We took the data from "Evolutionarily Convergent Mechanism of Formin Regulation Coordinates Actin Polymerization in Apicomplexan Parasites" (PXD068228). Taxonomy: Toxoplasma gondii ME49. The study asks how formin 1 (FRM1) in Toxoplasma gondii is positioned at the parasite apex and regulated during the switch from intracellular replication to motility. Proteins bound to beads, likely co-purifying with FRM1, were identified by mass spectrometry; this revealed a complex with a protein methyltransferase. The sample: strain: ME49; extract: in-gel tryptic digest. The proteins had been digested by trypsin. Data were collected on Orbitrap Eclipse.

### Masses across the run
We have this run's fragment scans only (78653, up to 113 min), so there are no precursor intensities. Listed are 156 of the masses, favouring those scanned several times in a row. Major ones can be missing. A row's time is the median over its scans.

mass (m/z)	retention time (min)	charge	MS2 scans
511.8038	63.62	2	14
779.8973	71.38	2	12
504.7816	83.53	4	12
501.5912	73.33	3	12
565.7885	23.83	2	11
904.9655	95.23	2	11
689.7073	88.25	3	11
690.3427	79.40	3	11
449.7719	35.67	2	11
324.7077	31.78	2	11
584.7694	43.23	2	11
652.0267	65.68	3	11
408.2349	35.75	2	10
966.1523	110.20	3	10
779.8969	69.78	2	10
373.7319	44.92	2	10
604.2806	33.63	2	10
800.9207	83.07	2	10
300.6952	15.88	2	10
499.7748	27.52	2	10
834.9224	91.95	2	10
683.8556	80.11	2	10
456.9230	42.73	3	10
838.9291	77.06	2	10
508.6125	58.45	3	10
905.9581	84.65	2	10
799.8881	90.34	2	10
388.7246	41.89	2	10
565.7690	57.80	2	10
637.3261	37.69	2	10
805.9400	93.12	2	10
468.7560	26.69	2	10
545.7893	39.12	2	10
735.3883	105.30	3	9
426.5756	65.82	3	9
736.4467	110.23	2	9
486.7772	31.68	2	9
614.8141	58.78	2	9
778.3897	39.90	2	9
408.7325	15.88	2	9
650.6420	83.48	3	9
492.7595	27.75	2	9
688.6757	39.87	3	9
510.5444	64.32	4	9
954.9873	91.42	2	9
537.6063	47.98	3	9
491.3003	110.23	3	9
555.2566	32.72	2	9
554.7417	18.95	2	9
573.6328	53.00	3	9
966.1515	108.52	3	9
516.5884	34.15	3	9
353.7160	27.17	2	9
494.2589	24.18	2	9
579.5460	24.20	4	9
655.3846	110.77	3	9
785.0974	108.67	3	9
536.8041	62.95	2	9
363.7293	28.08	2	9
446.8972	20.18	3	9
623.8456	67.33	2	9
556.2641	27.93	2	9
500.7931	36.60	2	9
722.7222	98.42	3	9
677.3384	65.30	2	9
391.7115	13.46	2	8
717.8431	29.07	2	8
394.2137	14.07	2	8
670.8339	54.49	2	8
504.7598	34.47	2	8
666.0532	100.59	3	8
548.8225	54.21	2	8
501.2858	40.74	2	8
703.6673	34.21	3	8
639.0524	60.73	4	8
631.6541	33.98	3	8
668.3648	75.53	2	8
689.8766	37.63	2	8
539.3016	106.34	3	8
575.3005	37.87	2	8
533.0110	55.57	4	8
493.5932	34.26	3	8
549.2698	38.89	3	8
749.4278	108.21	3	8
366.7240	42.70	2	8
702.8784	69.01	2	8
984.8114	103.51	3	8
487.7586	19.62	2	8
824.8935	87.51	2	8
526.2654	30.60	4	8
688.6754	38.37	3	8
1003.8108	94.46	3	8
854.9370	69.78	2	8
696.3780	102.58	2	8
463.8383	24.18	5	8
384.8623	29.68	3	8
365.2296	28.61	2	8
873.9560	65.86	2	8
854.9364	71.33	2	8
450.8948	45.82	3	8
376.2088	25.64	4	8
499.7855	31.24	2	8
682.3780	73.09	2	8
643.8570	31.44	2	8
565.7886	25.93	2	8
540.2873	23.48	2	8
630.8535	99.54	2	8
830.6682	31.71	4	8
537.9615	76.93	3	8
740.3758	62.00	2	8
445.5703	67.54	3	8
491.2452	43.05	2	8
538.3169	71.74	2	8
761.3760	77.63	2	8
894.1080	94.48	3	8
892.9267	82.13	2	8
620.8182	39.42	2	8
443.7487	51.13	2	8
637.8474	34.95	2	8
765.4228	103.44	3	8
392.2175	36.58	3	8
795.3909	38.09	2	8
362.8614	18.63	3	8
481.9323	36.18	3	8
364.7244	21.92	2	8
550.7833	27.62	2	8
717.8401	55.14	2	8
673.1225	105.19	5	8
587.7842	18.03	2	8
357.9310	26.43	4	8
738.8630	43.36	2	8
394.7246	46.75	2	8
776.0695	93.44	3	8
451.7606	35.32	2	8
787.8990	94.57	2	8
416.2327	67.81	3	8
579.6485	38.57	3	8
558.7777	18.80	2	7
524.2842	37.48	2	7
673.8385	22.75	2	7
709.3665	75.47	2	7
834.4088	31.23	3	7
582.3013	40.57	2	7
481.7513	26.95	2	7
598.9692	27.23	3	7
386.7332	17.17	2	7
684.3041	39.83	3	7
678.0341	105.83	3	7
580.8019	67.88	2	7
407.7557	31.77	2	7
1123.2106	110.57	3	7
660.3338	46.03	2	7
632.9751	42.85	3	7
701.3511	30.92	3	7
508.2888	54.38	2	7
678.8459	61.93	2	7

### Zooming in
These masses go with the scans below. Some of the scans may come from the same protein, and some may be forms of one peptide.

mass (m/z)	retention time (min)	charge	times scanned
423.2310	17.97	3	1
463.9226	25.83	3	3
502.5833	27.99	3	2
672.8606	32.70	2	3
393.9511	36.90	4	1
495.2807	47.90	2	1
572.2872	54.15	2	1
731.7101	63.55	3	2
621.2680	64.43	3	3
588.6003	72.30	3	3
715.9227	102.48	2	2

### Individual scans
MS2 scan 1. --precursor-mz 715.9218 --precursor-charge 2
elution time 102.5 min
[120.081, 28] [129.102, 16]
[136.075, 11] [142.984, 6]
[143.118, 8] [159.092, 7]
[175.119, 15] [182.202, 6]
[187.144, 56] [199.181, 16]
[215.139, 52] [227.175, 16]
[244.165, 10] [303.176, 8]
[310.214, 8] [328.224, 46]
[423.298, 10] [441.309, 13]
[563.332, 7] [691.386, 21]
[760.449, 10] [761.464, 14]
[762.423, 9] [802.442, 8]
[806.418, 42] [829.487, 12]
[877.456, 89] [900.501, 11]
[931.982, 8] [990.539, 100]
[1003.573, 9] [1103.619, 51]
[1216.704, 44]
Sequences that fit:
- TILLLADQFLQR (confident)
Labelled peaks: 175.119: y1+ | 303.176: y2+ | 563.332: y4+ | 691.386: y5+ | 806.418: y6+ | 877.456: y7+ | 990.539: y8+ | 1103.619: y9+ | 1216.704: y10+ | 215.139: b2+ | 328.224: b3+ | 441.309: b4+ | 310.214: b3-H2O+ | 423.298: b4-H2O+ | 187.144: a2+ | 199.181: internal-IL-CO | 227.175: internal-IL | 120.081: imm. F

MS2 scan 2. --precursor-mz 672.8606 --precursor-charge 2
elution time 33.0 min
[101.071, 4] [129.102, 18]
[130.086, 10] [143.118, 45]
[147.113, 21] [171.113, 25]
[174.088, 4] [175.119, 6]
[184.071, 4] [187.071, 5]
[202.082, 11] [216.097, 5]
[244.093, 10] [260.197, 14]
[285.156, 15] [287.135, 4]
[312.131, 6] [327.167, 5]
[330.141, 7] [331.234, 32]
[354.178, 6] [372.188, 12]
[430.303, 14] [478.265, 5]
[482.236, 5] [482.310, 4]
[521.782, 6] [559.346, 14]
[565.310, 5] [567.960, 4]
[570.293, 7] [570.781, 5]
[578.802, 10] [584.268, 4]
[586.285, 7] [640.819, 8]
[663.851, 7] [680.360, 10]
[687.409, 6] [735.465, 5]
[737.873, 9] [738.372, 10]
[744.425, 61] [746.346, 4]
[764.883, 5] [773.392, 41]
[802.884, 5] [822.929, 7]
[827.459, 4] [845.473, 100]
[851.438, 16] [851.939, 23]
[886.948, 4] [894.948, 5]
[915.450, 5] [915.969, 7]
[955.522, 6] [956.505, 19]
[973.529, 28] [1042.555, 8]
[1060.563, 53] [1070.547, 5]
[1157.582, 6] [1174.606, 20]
Sequences that fit:
- GLNSQTGQEVALK (confident)
Labelled peaks: 147.113: y1+ | 260.197: y2+ | 331.234: y3+ | 430.303: y4+ | 559.346: y5+ | 687.409: y6+ | 744.425: y7+ | 845.473: y8+ | 973.529: y9+ | 1060.563: y10+ | 1174.606: y11+ | 171.113: b2+ | 285.156: b3+ | 372.188: b4+ | 129.102: y1-H2O+ | 130.086: y1-NH3+ | 827.459: y8-H2O+ | 955.522: y9-H2O+ | 956.505: y9-NH3+ | 478.265: y9-H2O++ | 1042.555: y10-H2O+ | 521.782: y10-H2O++ | 1157.582: y11-NH3+ | 578.802: y11-H2O++ | 354.178: b4-H2O+ | 482.236: b5-H2O+ | 584.268: b6-NH3+ | 143.118: a2+ | 663.851: precursor-H2O++ | 174.088: internal-NS-CO | 184.071: internal-NS-H2O | 202.082: internal-NS | 216.097: internal-SQ | 287.135: internal-QTG | 312.131: internal-NSQ-H2O | 330.141: internal-NSQ | 101.071: imm. Q

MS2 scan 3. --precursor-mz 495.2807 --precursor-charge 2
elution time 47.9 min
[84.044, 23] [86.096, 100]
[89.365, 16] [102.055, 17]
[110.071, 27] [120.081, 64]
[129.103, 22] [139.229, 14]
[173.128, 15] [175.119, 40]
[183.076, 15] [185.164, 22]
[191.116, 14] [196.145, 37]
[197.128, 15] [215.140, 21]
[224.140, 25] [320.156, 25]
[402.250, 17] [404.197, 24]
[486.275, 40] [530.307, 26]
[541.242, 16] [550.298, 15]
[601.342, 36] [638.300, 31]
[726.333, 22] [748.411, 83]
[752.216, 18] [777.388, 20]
Sequences that fit:
- QLFAQLNR (confident)
Labelled peaks: 175.119: y1+ | 402.250: y3+ | 530.307: y4+ | 601.342: y5+ | 748.411: y6+ | 224.140: b2-H2O+ | 486.275: precursor-H2O++ | 84.044: imm. Q-NH3 | 86.096: imm. L/I | 120.081: imm. F

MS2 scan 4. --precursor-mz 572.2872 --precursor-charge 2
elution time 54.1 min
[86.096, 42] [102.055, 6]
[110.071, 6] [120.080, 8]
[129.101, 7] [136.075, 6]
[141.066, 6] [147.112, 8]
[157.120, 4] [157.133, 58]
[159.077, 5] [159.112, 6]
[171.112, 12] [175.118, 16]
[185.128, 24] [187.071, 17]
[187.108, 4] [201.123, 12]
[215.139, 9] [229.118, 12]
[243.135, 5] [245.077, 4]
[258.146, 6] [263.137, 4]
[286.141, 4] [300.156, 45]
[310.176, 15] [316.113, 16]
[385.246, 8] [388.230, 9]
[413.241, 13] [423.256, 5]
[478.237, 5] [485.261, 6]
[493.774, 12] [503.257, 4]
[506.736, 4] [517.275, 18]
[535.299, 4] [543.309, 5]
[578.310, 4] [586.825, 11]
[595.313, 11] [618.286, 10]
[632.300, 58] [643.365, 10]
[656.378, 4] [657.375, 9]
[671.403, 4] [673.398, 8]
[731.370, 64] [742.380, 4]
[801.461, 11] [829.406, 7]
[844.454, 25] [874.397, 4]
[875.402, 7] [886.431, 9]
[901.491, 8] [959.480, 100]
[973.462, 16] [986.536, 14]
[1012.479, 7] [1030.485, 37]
Sequences that fit:
- IGSGSFGDIYK (confident)
Labelled peaks: 147.112: y1+ | 310.176: y2+ | 423.256: y3+ | 595.313: y5+ | 742.380: y6+ | 829.406: y7+ | 886.431: y8+ | 973.462: y9+ | 1030.485: y10+ | 171.112: b2+ | 258.146: b3+ | 129.101: y1-H2O+ | 478.237: y9-H2O++ | 1012.479: y10-H2O+ | 506.736: y10-H2O++ | 286.141: internal-GDI | 86.096: imm. L/I | 120.080: imm. F | 136.075: imm. Y
Probable second peptide in the scan: AIDLVDEAAAR (2+), giving 175.118: y1+ | 185.128: b2+ | 300.156: b3+ | 388.230: y4+ | 413.241: b4+ | 517.275: y5+ | 632.300: y6+ | 731.370: y7+ | 844.454: y8+ | 959.480: y9+

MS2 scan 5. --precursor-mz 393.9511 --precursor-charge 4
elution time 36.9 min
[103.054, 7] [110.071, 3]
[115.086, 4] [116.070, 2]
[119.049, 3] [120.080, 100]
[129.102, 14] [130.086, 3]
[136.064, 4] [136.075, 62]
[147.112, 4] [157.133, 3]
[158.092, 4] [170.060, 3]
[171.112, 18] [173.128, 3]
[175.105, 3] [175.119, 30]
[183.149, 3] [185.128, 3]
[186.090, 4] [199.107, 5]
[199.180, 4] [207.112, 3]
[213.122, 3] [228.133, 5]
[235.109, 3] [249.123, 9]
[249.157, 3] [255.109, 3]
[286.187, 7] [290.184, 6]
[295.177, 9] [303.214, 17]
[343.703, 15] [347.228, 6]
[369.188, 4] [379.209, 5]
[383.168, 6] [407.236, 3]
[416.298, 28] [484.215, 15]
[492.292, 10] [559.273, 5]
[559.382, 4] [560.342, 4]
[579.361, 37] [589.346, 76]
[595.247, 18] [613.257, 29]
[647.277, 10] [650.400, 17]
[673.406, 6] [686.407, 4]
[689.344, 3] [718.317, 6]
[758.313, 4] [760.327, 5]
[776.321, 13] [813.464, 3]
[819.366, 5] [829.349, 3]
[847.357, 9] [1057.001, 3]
Sequences that fit:
- FEDRPDYAYLKR (confident)
Labelled peaks: 175.119: y1+ | 303.214: y2+ | 416.298: y3+ | 579.361: y4+ | 290.184: y4++ | 650.400: y5+ | 813.464: y6+ | 407.236: y6++ | 760.327: b6+ | 158.092: y1-NH3+ | 286.187: y2-NH3+ | 249.123: a2+ | 207.112: internal-YA-CO | 235.109: internal-YA | 369.188: internal-DRP | 484.215: internal-DRPD | 120.080: imm. F | 136.075: imm. Y

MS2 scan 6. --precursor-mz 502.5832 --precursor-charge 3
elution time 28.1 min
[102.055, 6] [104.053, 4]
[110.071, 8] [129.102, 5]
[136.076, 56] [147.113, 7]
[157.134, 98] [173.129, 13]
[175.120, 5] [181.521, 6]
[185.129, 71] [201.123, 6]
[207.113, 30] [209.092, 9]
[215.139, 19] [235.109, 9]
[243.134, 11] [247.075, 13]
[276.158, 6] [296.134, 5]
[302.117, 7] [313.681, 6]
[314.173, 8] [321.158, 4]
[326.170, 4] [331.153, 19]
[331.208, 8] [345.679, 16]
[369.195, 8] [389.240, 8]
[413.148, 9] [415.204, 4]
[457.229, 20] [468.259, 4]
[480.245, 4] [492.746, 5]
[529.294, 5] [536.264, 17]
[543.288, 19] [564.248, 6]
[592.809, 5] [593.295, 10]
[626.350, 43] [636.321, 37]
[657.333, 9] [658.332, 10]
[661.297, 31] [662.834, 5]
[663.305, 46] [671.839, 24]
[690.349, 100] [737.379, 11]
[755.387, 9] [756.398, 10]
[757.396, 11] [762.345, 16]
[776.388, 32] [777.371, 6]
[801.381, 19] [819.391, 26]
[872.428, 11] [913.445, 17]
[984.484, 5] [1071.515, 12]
Sequences that fit:
- YASISAHLGSEQSR (confident)
Labelled peaks: 175.120: y1+ | 663.305: y6+ | 776.388: y7+ | 913.445: y8+ | 457.229: y8++ | 984.484: y9+ | 492.746: y9++ | 1071.515: y10+ | 536.264: y10++ | 592.809: y11++ | 636.321: y12++ | 671.839: y13++ | 235.109: b2+ | 593.295: b6+ | 662.834: y13-H2O++ | 207.113: a2+ | 296.134: internal-SAH | 102.055: imm. E | 110.071: imm. H | 136.076: imm. Y
Probable second peptide in the scan: ALEPGM(+15.99)LEK (2+), giving 147.113: y1+ | 185.129: b2+ | 276.158: y2+ | 314.173: b3+ | 389.240: y3+ | 690.349: y6+ | 819.391: y7+

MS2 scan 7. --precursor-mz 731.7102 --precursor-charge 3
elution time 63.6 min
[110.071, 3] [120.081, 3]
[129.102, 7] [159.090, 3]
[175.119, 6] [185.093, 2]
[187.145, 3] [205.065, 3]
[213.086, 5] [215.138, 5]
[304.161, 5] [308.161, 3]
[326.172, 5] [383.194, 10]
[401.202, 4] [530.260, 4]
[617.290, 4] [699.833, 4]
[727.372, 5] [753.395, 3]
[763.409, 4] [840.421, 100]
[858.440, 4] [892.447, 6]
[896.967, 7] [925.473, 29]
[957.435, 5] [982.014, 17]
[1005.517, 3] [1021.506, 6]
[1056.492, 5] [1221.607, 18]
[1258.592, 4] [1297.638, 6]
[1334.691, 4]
Sequences that fit:
- ETLGLPERPGVGEQLSPEER (confident)
Labelled peaks: 175.119: y1+ | 304.161: y2+ | 530.260: y4+ | 617.290: y5+ | 858.440: y7+ | 1297.638: y12+ | 727.372: y13++ | 840.421: y15++ | 896.967: y16++ | 925.473: y17++ | 982.014: y18++ | 401.202: b4+ | 213.086: b2-H2O+ | 326.172: b3-H2O+ | 383.194: b4-H2O+ | 185.093: internal-SP | 187.145: internal-TL-CO | 215.138: internal-TL

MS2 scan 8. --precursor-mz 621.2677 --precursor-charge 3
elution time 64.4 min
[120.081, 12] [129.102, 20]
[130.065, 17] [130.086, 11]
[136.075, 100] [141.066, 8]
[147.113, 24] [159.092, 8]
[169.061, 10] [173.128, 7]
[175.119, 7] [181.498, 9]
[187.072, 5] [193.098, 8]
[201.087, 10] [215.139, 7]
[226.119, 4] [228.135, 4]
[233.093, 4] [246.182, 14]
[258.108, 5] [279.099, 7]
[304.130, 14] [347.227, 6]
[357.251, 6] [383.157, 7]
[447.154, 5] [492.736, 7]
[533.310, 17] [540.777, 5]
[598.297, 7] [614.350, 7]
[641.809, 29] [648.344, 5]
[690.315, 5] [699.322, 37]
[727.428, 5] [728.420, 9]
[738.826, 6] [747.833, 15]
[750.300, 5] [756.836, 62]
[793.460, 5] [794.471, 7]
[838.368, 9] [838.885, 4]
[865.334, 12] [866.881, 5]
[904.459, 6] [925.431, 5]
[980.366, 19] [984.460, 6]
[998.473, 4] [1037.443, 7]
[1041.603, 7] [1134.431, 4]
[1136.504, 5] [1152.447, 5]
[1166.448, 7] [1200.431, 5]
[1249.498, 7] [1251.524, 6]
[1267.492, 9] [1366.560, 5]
Sequences that fit:
- EGYDDSDREFDWTVK (confident)
Labelled peaks: 147.113: y1+ | 246.182: y2+ | 347.227: y3+ | 533.310: y4+ | 648.344: y5+ | 540.777: y8++ | 598.297: y9++ | 641.809: y10++ | 699.322: y11++ | 756.836: y12++ | 838.368: y13++ | 866.881: y14++ | 187.072: b2+ | 129.102: y1-H2O+ | 130.086: y1-NH3+ | 690.315: y11-H2O++ | 747.833: y12-H2O++ | 169.061: b2-H2O+ | 447.154: b4-H2O+ | 279.099: internal-YD | 120.081: imm. F | 136.075: imm. Y | 159.092: imm. W

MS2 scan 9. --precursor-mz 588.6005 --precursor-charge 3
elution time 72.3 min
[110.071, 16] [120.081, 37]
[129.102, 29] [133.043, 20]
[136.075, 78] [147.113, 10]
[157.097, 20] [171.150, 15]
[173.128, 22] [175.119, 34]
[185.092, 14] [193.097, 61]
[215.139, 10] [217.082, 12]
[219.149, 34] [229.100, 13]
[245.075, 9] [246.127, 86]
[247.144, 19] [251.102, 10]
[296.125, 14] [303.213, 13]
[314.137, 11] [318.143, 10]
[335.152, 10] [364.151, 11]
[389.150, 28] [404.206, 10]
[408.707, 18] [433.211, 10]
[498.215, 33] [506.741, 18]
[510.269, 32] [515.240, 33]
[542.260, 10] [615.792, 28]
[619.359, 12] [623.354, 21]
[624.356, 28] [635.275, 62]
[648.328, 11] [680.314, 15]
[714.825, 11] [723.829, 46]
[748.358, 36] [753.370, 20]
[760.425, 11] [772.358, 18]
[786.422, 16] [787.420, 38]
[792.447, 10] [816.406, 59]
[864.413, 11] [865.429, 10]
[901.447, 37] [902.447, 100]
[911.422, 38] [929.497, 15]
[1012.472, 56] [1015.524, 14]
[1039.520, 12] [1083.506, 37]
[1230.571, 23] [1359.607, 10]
Sequences that fit:
- GYPSEFATYLHYC(+57.02)R (confident)
Labelled peaks: 175.119: y1+ | 335.152: y2+ | 498.215: y3+ | 635.275: y4+ | 748.358: y5+ | 911.422: y6+ | 1012.472: y7+ | 506.741: y7++ | 1083.506: y8+ | 542.260: y8++ | 1230.571: y9+ | 615.792: y9++ | 1359.607: y10+ | 680.314: y10++ | 723.829: y11++ | 772.358: y12++ | 515.240: y12+++ | 318.143: b3+ | 714.825: y11-H2O++ | 193.097: a2+ | 157.097: internal-PS-CO | 185.092: internal-PS | 217.082: internal-SE | 296.125: internal-PSE-H2O | 314.137: internal-PSE | 364.151: internal-SEF | 110.071: imm. H | 120.081: imm. F | 133.043: imm. C(cam) | 136.075: imm. Y
Probable second peptide in the scan: C(+57.02)LDYLSTFR (2+), giving 389.150: b3+ | 510.269: y4+ | 623.354: y5+ | 786.422: y6+ | 901.447: y7+

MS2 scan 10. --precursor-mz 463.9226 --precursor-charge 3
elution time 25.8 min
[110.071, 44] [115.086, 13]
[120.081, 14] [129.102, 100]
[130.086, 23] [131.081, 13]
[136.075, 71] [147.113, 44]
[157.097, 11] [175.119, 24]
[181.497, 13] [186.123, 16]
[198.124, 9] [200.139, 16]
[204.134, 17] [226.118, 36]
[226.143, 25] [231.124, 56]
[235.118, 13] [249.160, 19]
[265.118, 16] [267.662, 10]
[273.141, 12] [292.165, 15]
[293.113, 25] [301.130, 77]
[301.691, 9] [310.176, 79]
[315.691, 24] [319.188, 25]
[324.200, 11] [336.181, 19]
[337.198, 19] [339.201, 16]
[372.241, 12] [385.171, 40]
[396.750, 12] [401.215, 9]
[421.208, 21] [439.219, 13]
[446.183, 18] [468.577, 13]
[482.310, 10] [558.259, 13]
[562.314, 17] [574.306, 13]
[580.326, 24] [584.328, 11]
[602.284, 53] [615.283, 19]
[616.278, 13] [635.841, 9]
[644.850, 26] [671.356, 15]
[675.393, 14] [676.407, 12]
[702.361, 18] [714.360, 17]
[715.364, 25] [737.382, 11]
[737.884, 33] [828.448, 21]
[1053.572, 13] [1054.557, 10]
Sequences that fit:
- AKHPQLLYEYK (confident)
Labelled peaks: 147.113: y1+ | 310.176: y2+ | 439.219: y3+ | 602.284: y4+ | 715.364: y5+ | 828.448: y6+ | 200.139: b2+ | 337.198: b3+ | 562.314: b5+ | 675.393: b6+ | 129.102: y1-H2O+ | 130.086: y1-NH3+ | 292.165: y2-H2O+ | 421.208: y3-H2O+ | 319.188: b3-H2O+ | 339.201: internal-PQL | 110.071: imm. H | 136.075: imm. Y

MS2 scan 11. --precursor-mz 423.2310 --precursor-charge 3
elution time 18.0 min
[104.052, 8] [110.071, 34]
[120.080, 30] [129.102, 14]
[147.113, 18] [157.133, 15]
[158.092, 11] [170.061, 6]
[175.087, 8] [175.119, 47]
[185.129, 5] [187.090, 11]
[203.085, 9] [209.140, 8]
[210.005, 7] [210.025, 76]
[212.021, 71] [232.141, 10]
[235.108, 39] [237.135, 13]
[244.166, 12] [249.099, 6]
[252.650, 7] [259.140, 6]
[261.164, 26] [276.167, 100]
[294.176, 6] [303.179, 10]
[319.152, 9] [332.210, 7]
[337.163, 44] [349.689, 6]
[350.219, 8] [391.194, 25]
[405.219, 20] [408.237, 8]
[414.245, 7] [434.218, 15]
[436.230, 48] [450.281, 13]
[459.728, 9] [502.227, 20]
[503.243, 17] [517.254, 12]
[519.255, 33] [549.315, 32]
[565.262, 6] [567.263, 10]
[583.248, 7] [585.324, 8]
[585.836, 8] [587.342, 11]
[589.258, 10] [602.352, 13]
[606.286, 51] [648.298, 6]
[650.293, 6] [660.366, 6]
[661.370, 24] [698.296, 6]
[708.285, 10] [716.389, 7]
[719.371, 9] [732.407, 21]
Sequences that fit:
- AQHVLLSQDTR (confident)
Labelled peaks: 175.119: y1+ | 276.167: y2+ | 391.194: y3+ | 519.255: y4+ | 606.286: y5+ | 719.371: y6+ | 337.163: b3+ | 436.230: b4+ | 549.315: b5+ | 158.092: y1-NH3+ | 259.140: y2-NH3+ | 502.227: y4-NH3+ | 589.258: y5-NH3+ | 319.152: b3-H2O+ | 732.407: b7-NH3+ | 408.237: a4+ | 209.140: internal-HV-CO | 237.135: internal-HV | 350.219: internal-HVL | 110.071: imm. H

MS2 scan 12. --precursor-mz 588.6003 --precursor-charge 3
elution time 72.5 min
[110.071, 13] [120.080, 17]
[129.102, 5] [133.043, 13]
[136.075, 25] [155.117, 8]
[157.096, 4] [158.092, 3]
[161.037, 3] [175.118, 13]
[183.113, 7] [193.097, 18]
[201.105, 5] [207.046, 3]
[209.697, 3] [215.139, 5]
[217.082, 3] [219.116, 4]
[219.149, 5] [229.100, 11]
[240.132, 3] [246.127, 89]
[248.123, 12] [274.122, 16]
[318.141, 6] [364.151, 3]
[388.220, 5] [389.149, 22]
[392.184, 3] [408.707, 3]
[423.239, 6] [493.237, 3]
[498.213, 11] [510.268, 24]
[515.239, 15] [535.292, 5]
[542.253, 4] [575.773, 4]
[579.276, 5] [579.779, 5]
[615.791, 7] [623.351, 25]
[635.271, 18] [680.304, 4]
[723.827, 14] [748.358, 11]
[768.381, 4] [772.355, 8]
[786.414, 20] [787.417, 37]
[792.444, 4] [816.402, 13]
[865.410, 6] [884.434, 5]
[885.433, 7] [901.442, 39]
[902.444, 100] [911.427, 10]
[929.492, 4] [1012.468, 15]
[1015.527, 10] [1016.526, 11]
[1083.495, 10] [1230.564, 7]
Same precursor as scan 9 and at about the same time. Shared peaks include that scan's y8+, y8++, y9+, y9++, y10++, y11++, y12++ and y12+++.
Sequences that fit:
- GYPSEFATYLHYC(+57.02)R (confident)
Labelled peaks: 175.118: y1+ | 498.213: y3+ | 635.271: y4+ | 748.358: y5+ | 911.427: y6+ | 1012.468: y7+ | 1083.495: y8+ | 542.253: y8++ | 1230.564: y9+ | 615.791: y9++ | 680.304: y10++ | 723.827: y11++ | 772.355: y12++ | 515.239: y12+++ | 318.141: b3+ | 158.092: y1-NH3+ | 193.097: a2+ | 364.151: internal-SEF | 110.071: imm. H | 120.080: imm. F | 133.043: imm. C(cam) | 136.075: imm. Y
Probable second peptide in the scan: C(+57.02)LDYLSTFR (2+), giving 274.122: b2+ | 389.149: b3+ | 510.268: y4+ | 623.351: y5+ | 786.414: y6+ | 901.442: y7+

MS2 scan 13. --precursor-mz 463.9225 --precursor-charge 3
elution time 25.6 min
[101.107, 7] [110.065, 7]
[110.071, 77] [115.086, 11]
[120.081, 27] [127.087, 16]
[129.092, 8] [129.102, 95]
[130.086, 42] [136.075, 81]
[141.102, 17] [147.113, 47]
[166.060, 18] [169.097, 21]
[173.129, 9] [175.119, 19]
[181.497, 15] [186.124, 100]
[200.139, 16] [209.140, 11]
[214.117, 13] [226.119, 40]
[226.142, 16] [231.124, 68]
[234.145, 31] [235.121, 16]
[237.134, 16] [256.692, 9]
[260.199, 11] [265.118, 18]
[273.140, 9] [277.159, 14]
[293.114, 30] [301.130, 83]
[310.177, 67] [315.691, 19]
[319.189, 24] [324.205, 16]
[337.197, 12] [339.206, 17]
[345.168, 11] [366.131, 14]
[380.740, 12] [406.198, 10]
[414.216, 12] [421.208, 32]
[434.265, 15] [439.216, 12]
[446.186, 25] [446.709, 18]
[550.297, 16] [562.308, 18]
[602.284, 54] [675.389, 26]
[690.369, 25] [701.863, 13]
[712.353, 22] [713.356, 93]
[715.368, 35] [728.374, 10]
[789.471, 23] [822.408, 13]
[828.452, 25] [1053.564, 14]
The same precursor as scan 10 and at about the same time. Recurring here: scan 10's b5+, b6+, y1+, y2+, y3+, y4+, y5+ and y6+.
Sequences that fit:
- AKHPQLLYEYK (confident)
Labelled peaks: 147.113: y1+ | 310.177: y2+ | 439.216: y3+ | 602.284: y4+ | 715.368: y5+ | 828.452: y6+ | 1053.564: y8+ | 200.139: b2+ | 337.197: b3+ | 562.308: b5+ | 675.389: b6+ | 129.102: y1-H2O+ | 130.086: y1-NH3+ | 421.208: y3-H2O+ | 319.189: b3-H2O+ | 273.140: b5-NH3++ | 339.206: internal-PQL | 406.198: internal-LYE | 101.107: imm. K | 110.071: imm. H | 136.075: imm. Y

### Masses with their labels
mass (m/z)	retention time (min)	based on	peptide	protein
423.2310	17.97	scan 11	AQHVLLSQDTR	Casein kinase I (A0A125YW65)
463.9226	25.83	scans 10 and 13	AKHPQLLYEYK	Casein kinase I (A0A125YW65)
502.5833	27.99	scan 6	YASISAHLGSEQSR	Casein kinase I (A0A125YW65)
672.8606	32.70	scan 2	GLNSQTGQEVALK	Casein kinase I (A0A125YW65)
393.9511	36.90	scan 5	FEDRPDYAYLKR	Casein kinase I (A0A125YW65)
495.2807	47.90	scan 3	QLFAQLNR	Transmembrane protein (A0A125YGR6)
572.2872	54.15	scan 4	IGSGSFGDIYK	Casein kinase I (A0A125YW65)
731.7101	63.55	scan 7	ETLGLPERPGVGEQLSPEER	Transmembrane protein (A0A125YGR6)
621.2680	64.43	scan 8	EGYDDSDREFDWTVK	Casein kinase I (A0A125YW65)
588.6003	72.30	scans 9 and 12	GYPSEFATYLHYC(+57.02)R	Casein kinase I (A0A125YW65)
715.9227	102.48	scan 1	TILLLADQFLQR	Casein kinase I (A0A125YW65)

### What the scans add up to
- Scans 1, 2, 4, 5, 6, 8, 9, 10, 11, 12 and 13: 9 peptides of Casein kinase I (TGME49_289320, A0A125YW65). These scans cover residues 36-59, 65-75, 125-136, 200-213, 265-278, 282-293, 302-316 and 329-339 of its 432 residues.
- Scans 3 and 7: 2 peptides of Transmembrane protein (TGME49_262980, A0A125YGR6). These scans cover residues 102-109 and 224-243 of its 277 residues.